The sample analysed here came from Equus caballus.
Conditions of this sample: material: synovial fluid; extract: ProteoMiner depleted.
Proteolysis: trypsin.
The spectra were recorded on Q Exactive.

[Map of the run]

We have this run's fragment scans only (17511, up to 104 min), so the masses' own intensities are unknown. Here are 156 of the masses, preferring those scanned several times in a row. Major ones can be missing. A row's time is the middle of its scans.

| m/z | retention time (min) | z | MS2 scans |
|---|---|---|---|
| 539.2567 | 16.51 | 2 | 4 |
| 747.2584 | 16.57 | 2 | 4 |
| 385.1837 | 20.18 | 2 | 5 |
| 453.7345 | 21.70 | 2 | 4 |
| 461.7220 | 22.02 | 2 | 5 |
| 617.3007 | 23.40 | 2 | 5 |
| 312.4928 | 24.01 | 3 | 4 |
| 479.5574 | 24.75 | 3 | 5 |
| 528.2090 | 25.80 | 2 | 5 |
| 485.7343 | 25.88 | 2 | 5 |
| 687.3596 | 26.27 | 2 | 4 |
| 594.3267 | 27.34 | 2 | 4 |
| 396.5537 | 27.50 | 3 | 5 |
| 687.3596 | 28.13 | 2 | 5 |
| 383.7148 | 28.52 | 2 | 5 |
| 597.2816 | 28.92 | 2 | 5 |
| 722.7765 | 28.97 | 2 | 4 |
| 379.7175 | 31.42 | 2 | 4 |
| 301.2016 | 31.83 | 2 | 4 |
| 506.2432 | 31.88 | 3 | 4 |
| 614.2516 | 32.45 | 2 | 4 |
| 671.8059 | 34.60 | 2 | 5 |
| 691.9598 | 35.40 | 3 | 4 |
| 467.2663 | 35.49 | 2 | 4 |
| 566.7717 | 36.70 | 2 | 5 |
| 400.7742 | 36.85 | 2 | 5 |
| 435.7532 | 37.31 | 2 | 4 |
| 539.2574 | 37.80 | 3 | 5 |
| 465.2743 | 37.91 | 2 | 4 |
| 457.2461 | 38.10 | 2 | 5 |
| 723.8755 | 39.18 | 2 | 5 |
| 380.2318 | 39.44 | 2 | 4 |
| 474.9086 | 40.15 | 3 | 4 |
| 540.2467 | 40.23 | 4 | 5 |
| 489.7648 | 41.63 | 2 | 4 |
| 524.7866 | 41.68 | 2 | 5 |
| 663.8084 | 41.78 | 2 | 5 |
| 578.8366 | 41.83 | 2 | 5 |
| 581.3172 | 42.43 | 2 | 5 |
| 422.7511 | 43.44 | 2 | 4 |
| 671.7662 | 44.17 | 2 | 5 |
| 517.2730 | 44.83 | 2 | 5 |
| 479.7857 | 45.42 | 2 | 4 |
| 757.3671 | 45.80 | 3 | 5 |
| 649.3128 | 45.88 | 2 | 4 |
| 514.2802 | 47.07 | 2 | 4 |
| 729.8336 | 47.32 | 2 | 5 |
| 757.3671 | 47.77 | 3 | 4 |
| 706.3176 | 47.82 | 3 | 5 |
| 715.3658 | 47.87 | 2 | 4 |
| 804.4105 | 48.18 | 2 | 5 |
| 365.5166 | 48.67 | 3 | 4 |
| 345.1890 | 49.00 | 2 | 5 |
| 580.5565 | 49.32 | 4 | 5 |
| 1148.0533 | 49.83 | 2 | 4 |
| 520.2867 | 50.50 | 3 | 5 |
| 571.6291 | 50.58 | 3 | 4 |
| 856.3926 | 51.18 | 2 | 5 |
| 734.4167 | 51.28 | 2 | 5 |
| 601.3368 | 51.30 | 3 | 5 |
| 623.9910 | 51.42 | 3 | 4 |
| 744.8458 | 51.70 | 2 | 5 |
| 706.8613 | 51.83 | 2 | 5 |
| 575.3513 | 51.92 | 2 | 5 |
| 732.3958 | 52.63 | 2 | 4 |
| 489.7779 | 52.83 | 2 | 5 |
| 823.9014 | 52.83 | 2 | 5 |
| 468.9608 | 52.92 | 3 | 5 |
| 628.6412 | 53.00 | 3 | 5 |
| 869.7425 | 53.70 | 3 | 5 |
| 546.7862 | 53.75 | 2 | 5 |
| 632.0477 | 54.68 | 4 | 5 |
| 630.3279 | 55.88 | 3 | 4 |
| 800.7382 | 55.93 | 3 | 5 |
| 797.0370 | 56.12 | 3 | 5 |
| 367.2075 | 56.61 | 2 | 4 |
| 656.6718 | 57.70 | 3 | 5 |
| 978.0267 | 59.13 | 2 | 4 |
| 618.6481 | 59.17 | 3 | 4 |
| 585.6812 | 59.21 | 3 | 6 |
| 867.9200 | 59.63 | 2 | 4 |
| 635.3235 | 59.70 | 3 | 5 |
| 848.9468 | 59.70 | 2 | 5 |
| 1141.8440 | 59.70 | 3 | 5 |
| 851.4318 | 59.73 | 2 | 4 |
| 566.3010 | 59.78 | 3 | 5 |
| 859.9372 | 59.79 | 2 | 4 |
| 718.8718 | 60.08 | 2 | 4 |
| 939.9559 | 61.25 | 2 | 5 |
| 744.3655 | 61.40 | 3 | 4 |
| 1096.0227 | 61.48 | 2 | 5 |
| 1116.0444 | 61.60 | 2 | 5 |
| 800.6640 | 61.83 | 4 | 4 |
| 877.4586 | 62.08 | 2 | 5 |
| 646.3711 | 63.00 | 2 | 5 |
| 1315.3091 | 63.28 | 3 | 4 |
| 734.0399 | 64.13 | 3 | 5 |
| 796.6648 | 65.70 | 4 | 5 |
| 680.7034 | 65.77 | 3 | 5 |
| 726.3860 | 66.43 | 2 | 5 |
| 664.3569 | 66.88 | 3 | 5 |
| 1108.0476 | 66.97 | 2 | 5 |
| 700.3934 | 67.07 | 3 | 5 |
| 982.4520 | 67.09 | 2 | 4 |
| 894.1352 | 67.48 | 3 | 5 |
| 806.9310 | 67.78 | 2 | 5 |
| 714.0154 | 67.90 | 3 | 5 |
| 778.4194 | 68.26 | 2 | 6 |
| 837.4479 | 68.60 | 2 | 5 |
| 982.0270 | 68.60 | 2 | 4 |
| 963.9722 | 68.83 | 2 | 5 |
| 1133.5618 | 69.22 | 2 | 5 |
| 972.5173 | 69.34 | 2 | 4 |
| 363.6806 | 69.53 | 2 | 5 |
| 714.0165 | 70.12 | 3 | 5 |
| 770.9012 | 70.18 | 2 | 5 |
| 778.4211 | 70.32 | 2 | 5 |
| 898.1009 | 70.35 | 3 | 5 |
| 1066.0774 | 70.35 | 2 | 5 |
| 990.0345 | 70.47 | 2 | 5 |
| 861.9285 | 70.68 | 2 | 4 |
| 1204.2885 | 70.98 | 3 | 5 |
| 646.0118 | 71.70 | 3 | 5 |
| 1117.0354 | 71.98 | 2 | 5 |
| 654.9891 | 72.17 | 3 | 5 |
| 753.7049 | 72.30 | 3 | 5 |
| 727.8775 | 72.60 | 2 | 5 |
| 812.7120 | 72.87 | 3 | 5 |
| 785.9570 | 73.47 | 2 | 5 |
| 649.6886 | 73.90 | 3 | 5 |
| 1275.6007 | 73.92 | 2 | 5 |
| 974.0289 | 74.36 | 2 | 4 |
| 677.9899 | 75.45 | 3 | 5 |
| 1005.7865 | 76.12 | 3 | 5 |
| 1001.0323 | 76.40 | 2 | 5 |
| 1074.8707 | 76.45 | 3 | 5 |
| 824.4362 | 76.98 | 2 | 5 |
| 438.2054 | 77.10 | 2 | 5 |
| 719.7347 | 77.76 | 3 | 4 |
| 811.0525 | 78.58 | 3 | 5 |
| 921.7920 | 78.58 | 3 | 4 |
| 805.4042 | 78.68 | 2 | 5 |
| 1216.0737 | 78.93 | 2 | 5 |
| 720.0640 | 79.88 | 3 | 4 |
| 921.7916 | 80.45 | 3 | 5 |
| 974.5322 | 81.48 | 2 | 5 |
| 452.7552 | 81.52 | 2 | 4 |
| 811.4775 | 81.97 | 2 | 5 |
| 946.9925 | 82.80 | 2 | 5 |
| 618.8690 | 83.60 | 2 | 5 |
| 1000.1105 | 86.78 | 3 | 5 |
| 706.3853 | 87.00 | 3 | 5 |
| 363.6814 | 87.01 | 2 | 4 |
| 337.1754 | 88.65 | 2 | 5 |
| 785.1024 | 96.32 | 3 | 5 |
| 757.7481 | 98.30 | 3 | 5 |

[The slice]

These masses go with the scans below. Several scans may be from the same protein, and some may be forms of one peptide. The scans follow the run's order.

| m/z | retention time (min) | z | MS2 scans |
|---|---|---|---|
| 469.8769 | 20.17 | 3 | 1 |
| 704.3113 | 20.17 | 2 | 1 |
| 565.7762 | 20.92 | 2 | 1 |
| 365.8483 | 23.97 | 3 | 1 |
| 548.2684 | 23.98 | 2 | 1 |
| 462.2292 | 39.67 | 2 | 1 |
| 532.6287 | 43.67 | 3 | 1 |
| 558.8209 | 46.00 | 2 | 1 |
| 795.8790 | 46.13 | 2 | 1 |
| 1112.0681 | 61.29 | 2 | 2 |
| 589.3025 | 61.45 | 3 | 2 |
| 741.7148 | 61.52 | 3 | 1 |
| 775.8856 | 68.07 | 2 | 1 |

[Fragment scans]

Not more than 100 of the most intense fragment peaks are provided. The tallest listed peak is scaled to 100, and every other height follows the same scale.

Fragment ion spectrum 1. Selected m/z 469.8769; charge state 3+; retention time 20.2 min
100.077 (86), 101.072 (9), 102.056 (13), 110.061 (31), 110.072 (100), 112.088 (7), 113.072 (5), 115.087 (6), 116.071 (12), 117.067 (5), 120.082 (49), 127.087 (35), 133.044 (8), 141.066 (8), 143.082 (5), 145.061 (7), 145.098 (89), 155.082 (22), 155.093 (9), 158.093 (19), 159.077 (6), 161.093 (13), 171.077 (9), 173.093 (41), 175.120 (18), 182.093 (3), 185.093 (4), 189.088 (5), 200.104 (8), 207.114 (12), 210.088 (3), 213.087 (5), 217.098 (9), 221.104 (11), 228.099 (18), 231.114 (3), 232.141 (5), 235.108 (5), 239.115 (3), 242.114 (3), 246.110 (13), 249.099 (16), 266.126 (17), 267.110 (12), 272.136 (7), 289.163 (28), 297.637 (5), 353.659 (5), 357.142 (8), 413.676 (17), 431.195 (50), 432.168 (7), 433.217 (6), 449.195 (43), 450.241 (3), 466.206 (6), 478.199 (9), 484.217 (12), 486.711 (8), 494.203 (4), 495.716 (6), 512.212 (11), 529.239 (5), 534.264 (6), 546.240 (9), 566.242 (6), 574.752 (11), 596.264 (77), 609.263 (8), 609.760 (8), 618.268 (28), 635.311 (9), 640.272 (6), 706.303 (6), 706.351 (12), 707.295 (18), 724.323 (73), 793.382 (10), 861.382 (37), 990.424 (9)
Peak assignments:
101.072 → Imm-Q
102.056 → Imm-E
110.072 → Imm-H
112.088 → Imm-R-17
117.067 → internal SG-28
120.082 → Imm-F
133.044 → Imm-C(cam)
141.066 → internal GT-18
145.061 → internal SG
145.098 → a2
155.082 → b2-18
158.093 → y1-17
159.077 → internal GT
161.093 → internal TS-28
171.077 → internal TS-18
173.093 → b2
175.120 → y1
189.088 → internal TS
228.099 → internal TSG-18
232.141 → y2
239.115 → internal EH-28
242.114 → b3-18
246.110 → internal TSG
249.099 → internal EH-18
266.126 → internal HQ
267.110 → internal EH
272.136 → y3-17
289.163 → y3
431.195 → y7^2+
432.168 → y4-17
449.195 → y4
486.711 → y8-18^2+
495.716 → y8^2+
546.240 → y9^2+
566.242 → y10-17^2+
574.752 → y10^2+
596.264 → y5
609.263 → y11-18^2+
609.760 → y11-17^2+
618.268 → y11^2+
707.295 → y6-17
724.323 → y6
861.382 → y7
990.424 → y8
Proposed peptides:
1) ATSGTEHQFC(cam)GGR - secure, 99%

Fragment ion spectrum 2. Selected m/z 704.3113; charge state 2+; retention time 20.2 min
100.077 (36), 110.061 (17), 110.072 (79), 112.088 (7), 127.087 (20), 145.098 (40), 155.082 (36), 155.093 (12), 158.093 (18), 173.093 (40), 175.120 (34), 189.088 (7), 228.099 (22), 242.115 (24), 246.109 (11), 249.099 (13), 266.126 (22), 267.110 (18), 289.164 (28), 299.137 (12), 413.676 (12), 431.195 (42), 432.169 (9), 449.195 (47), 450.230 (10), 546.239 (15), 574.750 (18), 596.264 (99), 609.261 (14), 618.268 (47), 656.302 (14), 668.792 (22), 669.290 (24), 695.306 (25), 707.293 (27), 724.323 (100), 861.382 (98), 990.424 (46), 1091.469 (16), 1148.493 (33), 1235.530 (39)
Same neutral mass as scan 1, in a different charge state and at about the same time. The peaks in common include that scan's y5, y6, y7, y7^2+, y8, y9^2+, y10^2+ and y11^2+.
Peak assignments:
110.072 → Imm-H
112.088 → Imm-R-17
145.098 → a2
155.082 → b2-18
158.093 → y1-17
173.093 → b2
175.120 → y1
189.088 → internal TS
228.099 → internal TSG-18
242.115 → b3-18
246.109 → internal TSG
249.099 → internal EH-18
266.126 → internal HQ
267.110 → internal EH
289.164 → y3
299.137 → b4-18
431.195 → y7^2+
432.169 → y4-17
449.195 → y4
546.239 → y9^2+
574.750 → y10^2+
596.264 → y5
609.261 → y11-18^2+
618.268 → y11^2+
668.792 → y12^2+
669.290 → y12^2+ iso1
695.306 → precursor-18^2+
707.293 → y6-17
724.323 → y6
861.382 → y7
990.424 → y8
1091.469 → y9
1148.493 → y10
1235.530 → y11
Proposed peptides:
1) ATSGTEHQFC(cam)GGR - secure, 99%

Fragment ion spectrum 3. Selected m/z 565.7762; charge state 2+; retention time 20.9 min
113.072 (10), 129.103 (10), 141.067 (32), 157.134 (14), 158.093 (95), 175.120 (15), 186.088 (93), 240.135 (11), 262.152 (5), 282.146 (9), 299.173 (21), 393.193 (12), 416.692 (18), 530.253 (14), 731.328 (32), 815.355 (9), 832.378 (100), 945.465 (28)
Peak assignments:
158.093 → a2
175.120 → y1
186.088 → b2
262.152 → y2
282.146 → b3-17
299.173 → b3
393.193 → y3
416.692 → y7^2+
530.253 → y4
731.328 → y6
815.355 → y7-17
832.378 → y7
945.465 → y8
Proposed peptides:
1) NAITSNHMSR - secure, 99%

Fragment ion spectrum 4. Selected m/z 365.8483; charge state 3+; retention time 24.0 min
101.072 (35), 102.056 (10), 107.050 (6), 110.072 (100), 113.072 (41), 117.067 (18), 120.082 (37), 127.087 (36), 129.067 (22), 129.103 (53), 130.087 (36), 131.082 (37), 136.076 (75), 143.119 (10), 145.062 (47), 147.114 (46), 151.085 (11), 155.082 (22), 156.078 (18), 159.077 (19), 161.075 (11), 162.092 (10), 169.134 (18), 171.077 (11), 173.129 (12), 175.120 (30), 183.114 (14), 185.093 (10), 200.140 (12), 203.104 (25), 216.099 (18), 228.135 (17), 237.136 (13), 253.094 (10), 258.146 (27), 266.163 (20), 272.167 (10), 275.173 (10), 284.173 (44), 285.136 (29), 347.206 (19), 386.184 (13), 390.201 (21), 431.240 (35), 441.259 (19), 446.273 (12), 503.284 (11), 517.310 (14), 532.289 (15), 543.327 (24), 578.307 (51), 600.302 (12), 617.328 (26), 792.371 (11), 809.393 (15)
Peak assignments:
110.072 → Imm-H
120.082 → Imm-F
129.103 → y1-18
130.087 → y1-17
131.082 → a2
136.076 → Imm-Y
147.114 → y1
159.077 → b2
216.099 → b3
266.163 → y2-18
284.173 → y2
386.184 → internal TFH
431.240 → y3
532.289 → y4
792.371 → y6-17
809.393 → y6
Proposed peptides:
1) ASGANYTFHK - secure, 99%

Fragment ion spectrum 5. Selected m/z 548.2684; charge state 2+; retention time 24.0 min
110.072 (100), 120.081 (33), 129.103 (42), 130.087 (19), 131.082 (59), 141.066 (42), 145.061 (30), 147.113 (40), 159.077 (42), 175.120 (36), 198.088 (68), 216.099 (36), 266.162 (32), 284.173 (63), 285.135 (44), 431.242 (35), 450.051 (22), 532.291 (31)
The same neutral mass as scan 4, at another charge and at about the same time. The peaks in common include scan 4's b2, b3, y1, y2, y3 and y4.
Peak assignments:
110.072 → Imm-H
120.081 → Imm-F
129.103 → y1-18
130.087 → y1-17
131.082 → a2
141.066 → b2-18
145.061 → internal SG
147.113 → y1
159.077 → b2
198.088 → b3-18
216.099 → b3
266.162 → y2-18
284.173 → y2
285.135 → internal FH
431.242 → y3
532.291 → y4
Proposed peptides:
1) ASGANYTFHK - secure, 99%

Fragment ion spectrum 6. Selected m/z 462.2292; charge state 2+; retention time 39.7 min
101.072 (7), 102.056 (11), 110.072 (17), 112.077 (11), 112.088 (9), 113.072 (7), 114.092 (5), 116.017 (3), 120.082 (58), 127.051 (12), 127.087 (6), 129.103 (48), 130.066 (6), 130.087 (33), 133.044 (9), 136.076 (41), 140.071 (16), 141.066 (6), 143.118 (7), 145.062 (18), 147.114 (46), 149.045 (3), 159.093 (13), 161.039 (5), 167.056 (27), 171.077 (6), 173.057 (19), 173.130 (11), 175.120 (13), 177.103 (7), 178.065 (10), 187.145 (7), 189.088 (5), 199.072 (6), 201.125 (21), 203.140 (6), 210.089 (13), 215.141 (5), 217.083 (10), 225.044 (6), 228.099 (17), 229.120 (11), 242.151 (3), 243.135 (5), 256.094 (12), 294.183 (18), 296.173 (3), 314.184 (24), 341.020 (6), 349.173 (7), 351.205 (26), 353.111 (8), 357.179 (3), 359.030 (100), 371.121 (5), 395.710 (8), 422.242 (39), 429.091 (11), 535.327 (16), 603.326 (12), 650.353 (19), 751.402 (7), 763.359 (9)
Peak assignments:
120.082 → Imm-F
129.103 → y1-18
130.087 → y1-17
145.062 → a2
147.114 → y1
173.057 → b2
242.151 → internal IAG
256.094 → b3-18
294.183 → y2
351.205 → y3
357.179 → internal DIAG
371.121 → b4-18
395.710 → y8-18^2+
422.242 → y4
535.327 → y5
650.353 → y6
751.402 → y7
Proposed peptides:
1) DGTDIAGFK - secure, 99%

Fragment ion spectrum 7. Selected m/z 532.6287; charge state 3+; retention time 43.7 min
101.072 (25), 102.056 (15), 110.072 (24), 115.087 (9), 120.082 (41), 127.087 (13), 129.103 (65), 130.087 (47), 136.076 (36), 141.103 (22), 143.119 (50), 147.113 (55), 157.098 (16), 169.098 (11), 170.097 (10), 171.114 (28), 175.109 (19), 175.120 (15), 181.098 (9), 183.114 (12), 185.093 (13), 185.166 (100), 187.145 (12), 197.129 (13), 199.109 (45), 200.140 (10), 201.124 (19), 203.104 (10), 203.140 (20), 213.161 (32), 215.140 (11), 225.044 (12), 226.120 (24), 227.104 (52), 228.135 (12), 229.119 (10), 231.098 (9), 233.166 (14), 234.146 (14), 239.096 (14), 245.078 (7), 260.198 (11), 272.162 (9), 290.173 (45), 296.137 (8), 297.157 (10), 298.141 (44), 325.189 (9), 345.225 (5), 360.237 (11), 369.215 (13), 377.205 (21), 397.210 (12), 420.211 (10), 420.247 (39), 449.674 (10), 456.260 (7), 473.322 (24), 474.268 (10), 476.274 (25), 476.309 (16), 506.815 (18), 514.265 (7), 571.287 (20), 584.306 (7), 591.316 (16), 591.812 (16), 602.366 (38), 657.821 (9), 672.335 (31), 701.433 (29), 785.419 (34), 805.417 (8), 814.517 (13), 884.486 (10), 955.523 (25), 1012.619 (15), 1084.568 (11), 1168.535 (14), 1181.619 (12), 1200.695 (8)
Peak assignments:
102.056 → Imm-E
110.072 → Imm-H
129.103 → y1-18
130.087 → y1-17
147.113 → y1
185.166 → a2
213.161 → b2
272.162 → internal LTG
296.137 → internal TGH
298.141 → internal PEA
377.205 → y3
397.210 → internal PEAV
514.265 → y4
571.287 → y5
591.316 → y11^2+
672.335 → y6
785.419 → y7
884.486 → y8
955.523 → y9
1084.568 → y10
1181.619 → y11
Proposed peptides:
1) VLTTPEAVLTGHTEK - secure, 99%

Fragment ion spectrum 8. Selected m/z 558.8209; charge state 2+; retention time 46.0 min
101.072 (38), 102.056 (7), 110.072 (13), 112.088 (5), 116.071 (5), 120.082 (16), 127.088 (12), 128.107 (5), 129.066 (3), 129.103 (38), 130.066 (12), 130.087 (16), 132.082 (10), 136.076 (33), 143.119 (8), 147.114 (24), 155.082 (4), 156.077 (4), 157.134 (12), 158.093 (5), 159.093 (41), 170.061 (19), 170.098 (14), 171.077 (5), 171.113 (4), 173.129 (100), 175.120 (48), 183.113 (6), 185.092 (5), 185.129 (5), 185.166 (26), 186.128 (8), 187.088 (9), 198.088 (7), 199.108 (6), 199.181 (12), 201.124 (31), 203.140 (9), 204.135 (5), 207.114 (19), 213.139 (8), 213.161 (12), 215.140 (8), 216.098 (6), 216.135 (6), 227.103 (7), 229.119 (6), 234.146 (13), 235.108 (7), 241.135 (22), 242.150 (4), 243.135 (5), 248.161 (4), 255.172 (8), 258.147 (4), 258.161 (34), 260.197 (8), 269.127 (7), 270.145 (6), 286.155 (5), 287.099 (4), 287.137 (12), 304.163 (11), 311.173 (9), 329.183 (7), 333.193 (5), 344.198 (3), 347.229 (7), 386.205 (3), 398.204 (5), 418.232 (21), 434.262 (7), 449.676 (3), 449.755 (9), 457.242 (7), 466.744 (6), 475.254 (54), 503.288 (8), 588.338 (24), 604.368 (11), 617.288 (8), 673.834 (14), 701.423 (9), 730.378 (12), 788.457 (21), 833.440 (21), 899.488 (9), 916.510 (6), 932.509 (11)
Peak assignments:
101.072 → Imm-Q
129.103 → y1-18
130.087 → y1-17
147.114 → y1
173.129 → a2
183.113 → b2-18
201.124 → b2
216.135 → y2-18
234.146 → y2
311.173 → b3-18
329.183 → b3
398.204 → b4-18
418.232 → y4
449.755 → y9-18^2+
457.242 → y5-18
475.254 → y5
588.338 → y6
701.423 → y7
788.457 → y8
899.488 → y9-17
916.510 → y9
Proposed peptides:
1) SLQSLLGPSSK - secure, 99%

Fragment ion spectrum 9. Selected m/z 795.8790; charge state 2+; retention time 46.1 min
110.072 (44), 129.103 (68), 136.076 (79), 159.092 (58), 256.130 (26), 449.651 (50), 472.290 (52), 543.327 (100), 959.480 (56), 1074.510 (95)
Peak assignments:
159.092 → Imm-W
256.130 → b3-18
472.290 → y4
543.327 → y5
959.480 → y9
1074.510 → y10
Proposed peptides:
1) SSVGWDATEDAPISR - probable, 90%

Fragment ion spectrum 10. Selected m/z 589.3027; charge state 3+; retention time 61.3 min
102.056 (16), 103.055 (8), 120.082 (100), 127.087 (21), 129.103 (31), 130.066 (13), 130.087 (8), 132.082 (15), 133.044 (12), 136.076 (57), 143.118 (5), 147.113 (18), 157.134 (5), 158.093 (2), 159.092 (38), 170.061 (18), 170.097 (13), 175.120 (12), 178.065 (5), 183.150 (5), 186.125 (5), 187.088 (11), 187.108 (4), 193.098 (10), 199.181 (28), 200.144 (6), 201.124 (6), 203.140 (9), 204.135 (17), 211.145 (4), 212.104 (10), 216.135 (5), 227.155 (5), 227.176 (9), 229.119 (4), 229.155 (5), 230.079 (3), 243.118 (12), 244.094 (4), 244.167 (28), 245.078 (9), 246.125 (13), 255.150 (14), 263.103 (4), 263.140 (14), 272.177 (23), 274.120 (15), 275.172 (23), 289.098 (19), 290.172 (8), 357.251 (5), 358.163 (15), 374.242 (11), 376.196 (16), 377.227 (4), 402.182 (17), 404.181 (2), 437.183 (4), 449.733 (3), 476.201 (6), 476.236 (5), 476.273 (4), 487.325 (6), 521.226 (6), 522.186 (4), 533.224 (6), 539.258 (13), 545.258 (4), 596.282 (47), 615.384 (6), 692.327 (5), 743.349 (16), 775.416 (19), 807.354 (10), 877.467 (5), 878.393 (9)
Peak assignments:
102.056 → Imm-E
120.082 → Imm-F
129.103 → y1-18
130.087 → y1-17
133.044 → Imm-C(cam)
147.113 → y1
186.125 → y2-18
187.108 → y2-17
204.135 → y2
216.135 → b2
244.167 → y5^2+
275.172 → y3
374.242 → y4
402.182 → internal IC(cam)Q
404.181 → b7^2+
487.325 → y5
545.258 → b5
615.384 → y6
692.327 → b6
775.416 → y7
807.354 → b7
878.393 → b8
Proposed peptides:
1) SKEEAFDAIC(cam)QLVAGK - secure, 99%
Likely co-fragmented peptide: LISWYDNEFGYSNR, charge 3, m/z 588.61; its peaks: y1 175.120, b2 227.176, y3 376.196, y4 539.258, y5 596.282, y6 743.349

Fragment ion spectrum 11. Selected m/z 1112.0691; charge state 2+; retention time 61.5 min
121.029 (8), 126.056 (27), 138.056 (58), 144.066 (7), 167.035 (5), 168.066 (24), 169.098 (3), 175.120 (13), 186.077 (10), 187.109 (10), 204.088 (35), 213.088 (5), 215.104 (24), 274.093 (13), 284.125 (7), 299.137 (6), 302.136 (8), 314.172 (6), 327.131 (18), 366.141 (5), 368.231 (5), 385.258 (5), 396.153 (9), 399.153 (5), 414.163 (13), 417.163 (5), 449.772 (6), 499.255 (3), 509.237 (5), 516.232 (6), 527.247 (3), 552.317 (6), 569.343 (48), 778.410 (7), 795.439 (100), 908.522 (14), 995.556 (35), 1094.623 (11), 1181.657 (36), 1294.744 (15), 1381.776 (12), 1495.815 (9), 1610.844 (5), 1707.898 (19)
Peak assignments:
175.120 → y1
327.131 → internal GGDP
399.153 → internal GDPE
1381.776 → b14
1495.815 → b16
1610.844 → b17
1707.898 → b18
Proposed peptides:
1) FLHVVAGADTKGKGGGDPEDPR - probable, 90%

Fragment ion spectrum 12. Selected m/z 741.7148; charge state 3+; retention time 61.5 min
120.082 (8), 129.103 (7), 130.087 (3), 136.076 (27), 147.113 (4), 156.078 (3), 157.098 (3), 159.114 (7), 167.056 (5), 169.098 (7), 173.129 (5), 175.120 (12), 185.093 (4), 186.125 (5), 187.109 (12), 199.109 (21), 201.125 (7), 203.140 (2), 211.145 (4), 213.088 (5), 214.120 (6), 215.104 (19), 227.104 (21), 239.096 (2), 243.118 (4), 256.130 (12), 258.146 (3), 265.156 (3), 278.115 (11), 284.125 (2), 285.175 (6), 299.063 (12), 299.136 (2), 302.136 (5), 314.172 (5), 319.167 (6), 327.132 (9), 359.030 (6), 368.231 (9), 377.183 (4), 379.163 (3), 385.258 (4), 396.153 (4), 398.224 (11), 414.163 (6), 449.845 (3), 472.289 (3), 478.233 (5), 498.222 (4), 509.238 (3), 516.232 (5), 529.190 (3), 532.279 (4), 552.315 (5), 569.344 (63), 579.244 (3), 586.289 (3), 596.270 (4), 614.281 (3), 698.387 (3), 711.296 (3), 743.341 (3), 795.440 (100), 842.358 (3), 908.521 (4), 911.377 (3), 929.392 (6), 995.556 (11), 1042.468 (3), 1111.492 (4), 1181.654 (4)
Peak assignments:
120.082 → Imm-F
175.120 → y1
185.093 → y3-18^2+
398.224 → b3
498.222 → y4-18
516.232 → y4
596.270 → y5-17
711.296 → y6-17
795.440 → b8
842.358 → y8
Proposed peptides:
1) FLHVVAGADTKGKGGGDPEDPR - outside chance, 35%
2) RGGGAAGSGGGGGGHRPPPARSGHR - outside chance, 20%

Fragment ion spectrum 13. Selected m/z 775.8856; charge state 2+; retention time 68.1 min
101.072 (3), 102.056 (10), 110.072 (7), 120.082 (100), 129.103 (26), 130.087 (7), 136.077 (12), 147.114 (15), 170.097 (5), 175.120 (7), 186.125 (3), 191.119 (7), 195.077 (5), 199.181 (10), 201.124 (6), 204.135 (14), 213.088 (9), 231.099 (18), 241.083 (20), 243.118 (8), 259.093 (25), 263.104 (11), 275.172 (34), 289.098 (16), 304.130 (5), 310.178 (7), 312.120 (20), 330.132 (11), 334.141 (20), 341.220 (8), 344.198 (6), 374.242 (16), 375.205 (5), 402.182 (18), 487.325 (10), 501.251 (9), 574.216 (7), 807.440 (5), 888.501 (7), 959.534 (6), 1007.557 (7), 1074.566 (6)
Relative to scan 10, the neutral mass is about 215.13 Da lighter. Recurring here: that scan's y1, y2, y3, y4 and y5. Moved by the same mass: that scan's b5 to 330.132 (b3 here).
Peak assignments:
101.072 → Imm-Q
102.056 → a1
120.082 → Imm-F
129.103 → y1-18
130.087 → y1-17
147.114 → y1
186.125 → y2-18
204.135 → y2
231.099 → a2
241.083 → b2-18
259.093 → b2
263.104 → internal FD
275.172 → y3
289.098 → internal C(cam)Q
312.120 → b3-18
330.132 → b3
334.141 → internal AFD
341.220 → internal QLV
374.242 → y4
402.182 → internal IC(cam)Q
487.325 → y5
501.251 → internal C(cam)QLV
574.216 → b5-18
888.501 → y8
959.534 → y9
1074.566 → y10
Proposed peptides:
1) EEAFDAIC(cam)QLVAGK - secure, 99%

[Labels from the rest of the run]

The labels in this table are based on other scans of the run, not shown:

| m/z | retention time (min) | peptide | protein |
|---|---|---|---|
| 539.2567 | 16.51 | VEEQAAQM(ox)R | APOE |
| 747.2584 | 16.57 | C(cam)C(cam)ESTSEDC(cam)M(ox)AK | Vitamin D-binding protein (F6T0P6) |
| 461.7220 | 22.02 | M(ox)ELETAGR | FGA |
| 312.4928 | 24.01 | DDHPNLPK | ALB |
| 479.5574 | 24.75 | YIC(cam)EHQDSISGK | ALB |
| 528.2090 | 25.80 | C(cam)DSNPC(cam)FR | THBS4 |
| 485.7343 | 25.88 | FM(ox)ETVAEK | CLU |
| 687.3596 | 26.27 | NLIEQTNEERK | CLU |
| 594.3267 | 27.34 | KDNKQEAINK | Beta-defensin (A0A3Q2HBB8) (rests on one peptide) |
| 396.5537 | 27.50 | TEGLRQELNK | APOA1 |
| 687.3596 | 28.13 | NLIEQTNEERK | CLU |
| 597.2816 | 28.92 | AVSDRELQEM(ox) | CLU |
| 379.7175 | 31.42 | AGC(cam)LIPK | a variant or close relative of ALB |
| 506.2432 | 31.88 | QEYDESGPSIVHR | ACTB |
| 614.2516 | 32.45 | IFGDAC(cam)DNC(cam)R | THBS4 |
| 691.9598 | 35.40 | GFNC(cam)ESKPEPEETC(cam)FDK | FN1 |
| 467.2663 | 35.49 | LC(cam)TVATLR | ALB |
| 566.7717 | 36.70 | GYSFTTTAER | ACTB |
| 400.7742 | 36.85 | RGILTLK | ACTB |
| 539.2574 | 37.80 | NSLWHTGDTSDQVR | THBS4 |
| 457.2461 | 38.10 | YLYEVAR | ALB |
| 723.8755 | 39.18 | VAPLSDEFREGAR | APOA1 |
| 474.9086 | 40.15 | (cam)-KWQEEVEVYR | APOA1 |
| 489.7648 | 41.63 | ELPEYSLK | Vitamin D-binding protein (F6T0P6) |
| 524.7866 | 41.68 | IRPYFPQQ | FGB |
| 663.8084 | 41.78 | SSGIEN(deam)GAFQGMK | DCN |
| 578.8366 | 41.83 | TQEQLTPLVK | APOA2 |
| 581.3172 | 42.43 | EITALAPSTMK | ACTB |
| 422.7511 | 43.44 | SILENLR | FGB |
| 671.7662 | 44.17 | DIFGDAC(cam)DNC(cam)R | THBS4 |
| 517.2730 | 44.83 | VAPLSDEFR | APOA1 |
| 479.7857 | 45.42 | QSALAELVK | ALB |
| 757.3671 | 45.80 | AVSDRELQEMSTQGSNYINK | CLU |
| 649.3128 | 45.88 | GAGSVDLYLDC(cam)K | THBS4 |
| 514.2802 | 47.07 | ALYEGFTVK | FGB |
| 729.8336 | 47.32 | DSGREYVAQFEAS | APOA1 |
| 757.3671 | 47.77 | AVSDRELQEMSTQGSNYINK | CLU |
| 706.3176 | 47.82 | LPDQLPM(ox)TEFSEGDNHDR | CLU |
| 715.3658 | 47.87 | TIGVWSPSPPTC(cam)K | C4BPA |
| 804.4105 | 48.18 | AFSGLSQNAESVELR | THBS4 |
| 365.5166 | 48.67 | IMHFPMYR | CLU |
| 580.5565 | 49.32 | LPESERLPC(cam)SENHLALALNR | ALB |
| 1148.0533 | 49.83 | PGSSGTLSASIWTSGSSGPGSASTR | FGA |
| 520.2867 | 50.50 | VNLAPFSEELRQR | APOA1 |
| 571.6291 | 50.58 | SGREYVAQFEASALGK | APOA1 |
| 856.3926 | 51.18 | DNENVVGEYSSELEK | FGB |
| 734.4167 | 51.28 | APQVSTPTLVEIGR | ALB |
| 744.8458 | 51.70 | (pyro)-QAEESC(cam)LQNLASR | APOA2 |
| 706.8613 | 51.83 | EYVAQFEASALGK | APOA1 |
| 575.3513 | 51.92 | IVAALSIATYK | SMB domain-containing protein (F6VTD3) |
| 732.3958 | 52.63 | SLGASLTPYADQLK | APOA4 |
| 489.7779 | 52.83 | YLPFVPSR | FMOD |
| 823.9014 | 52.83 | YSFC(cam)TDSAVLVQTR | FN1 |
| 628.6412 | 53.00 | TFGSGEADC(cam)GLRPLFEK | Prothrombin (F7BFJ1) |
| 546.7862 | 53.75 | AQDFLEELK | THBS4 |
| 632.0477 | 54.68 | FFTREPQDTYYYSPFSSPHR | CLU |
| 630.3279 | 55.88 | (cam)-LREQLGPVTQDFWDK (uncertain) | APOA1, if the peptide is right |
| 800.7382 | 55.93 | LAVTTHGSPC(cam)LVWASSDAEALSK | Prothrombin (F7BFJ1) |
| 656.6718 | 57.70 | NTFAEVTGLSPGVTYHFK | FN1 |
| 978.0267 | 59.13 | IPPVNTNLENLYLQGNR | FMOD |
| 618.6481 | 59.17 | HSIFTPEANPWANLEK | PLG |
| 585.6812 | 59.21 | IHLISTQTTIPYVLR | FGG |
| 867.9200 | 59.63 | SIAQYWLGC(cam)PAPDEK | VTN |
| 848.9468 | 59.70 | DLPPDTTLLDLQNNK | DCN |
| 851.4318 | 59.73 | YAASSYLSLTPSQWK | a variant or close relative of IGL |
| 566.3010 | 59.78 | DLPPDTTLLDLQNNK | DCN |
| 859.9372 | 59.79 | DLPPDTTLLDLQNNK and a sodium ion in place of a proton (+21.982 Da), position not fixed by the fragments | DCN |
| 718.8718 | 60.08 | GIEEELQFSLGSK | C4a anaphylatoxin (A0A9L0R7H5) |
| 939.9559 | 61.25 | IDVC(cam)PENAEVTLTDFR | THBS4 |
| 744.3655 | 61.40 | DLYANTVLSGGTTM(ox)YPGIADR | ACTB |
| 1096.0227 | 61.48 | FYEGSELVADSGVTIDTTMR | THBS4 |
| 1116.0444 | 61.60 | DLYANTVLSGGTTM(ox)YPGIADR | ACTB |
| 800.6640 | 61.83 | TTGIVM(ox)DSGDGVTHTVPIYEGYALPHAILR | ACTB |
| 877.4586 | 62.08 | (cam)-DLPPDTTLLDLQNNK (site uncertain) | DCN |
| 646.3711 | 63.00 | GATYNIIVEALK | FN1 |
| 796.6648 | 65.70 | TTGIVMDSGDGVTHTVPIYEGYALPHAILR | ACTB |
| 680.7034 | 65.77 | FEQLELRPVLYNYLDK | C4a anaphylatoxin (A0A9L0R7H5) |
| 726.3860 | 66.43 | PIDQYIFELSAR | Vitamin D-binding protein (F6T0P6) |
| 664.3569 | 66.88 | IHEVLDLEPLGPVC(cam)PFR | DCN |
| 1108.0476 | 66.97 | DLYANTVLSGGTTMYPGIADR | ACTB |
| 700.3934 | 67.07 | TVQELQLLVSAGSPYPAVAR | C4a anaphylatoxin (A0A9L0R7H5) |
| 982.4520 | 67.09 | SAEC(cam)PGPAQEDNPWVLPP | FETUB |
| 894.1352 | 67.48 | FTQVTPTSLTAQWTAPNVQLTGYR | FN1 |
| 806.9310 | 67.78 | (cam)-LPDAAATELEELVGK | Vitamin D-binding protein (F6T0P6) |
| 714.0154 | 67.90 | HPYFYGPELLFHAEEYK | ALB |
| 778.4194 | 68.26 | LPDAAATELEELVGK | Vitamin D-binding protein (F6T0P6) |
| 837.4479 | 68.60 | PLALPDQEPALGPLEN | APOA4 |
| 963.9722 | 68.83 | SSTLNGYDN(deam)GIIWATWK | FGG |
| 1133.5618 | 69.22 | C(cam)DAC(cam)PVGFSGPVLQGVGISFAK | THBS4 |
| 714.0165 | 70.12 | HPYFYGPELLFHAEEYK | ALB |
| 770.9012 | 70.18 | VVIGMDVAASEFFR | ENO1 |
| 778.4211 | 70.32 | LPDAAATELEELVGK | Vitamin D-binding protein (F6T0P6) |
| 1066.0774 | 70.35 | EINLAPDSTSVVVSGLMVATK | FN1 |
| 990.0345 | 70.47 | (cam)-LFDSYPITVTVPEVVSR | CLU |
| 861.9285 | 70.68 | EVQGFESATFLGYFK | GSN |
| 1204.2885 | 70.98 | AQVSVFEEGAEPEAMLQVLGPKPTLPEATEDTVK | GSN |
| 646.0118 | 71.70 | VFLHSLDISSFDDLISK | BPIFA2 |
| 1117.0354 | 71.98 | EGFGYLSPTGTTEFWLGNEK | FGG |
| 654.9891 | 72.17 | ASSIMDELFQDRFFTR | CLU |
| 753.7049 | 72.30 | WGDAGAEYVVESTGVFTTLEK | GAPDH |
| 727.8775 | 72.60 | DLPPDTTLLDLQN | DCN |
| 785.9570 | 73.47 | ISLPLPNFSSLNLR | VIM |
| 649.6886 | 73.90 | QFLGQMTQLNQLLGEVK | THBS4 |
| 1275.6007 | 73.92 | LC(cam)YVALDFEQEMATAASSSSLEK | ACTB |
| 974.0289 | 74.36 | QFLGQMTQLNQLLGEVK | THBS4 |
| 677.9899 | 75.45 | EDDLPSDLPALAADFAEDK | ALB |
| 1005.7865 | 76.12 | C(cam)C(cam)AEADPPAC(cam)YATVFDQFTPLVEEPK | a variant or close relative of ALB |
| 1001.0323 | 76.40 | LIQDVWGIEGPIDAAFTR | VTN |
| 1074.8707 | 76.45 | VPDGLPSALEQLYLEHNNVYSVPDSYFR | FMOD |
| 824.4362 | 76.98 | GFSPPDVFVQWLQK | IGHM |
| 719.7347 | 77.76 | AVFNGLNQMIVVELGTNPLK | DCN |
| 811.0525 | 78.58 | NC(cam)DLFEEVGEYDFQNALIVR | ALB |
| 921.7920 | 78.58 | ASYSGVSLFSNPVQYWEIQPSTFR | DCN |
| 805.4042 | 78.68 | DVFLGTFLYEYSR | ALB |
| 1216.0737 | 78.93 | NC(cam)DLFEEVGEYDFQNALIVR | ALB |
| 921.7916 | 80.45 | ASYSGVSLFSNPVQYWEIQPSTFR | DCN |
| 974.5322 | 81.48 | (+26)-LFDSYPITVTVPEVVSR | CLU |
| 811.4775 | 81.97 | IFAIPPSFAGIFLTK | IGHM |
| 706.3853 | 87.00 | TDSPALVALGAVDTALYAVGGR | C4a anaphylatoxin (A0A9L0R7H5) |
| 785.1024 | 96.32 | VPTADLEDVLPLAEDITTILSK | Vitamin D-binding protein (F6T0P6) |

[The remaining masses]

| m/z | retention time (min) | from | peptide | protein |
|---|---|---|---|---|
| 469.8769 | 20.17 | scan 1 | ATSGTEHQFC(cam)GGR | PCOLCE |
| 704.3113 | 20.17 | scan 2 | ATSGTEHQFC(cam)GGR | PCOLCE |
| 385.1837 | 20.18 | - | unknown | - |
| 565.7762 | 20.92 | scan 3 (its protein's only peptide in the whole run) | NAITSNHMSR | CFH (rests on one peptide) |
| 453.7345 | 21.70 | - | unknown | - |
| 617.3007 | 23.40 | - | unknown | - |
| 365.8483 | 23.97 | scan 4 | ASGANYTFHK | DBNL |
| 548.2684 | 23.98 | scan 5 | ASGANYTFHK | DBNL |
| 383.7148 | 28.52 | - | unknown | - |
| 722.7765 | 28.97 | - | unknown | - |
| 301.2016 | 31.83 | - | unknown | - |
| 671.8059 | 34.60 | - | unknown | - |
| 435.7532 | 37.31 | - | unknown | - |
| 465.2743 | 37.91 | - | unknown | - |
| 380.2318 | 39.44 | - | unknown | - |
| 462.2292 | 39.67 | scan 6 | DGTDIAGFK | COL14A1 |
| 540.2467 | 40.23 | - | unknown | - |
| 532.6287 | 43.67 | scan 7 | VLTTPEAVLTGHTEK | CORO7 |
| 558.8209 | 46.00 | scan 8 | SLQSLLGPSSK | CORO7 |
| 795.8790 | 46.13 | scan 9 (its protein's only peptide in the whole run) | SSVGWDATEDAPISR | ARHGAP25 (rests on one peptide) |
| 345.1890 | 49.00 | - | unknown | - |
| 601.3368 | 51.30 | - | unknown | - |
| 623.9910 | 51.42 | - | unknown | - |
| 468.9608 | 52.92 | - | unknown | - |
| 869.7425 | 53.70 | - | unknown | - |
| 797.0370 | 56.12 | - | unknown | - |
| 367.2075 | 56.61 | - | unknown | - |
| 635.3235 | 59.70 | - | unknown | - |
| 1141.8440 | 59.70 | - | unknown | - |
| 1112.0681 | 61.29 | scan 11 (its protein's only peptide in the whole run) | FLHVVAGADTKGKGGGDPEDPR | PRRT1B (rests on one peptide) |
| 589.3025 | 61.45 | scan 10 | SKEEAFDAIC(cam)QLVAGK | TPPP3 |
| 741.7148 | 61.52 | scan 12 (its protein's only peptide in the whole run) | FLHVVAGADTKGKGGGDPEDPR (only a guess) | PRRT1B, if the peptide is right (rests on one peptide) |
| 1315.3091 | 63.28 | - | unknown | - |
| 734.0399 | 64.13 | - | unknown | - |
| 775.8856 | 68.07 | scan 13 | EEAFDAIC(cam)QLVAGK | TPPP3 |
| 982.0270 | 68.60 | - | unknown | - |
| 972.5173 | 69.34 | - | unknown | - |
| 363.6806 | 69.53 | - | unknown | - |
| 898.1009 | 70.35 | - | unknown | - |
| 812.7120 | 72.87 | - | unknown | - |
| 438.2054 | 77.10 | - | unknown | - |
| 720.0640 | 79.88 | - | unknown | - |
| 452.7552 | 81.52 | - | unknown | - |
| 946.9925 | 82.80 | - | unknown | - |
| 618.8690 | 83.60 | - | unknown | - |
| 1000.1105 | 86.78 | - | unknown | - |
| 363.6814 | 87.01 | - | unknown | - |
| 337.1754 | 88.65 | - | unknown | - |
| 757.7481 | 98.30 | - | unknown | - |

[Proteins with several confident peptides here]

- Scans 7 and 8: 2 peptides of Coronin (CORO7, F7ALQ9). These scans cover residues 460-470 and 580-594 of its 1008 residues.
- Scans 10 and 13: 2 peptides of Tubulin polymerization-promoting protein family member 3 (TPPP3, A0A9L0T629). These scans cover residues 145-160 of its 230 residues.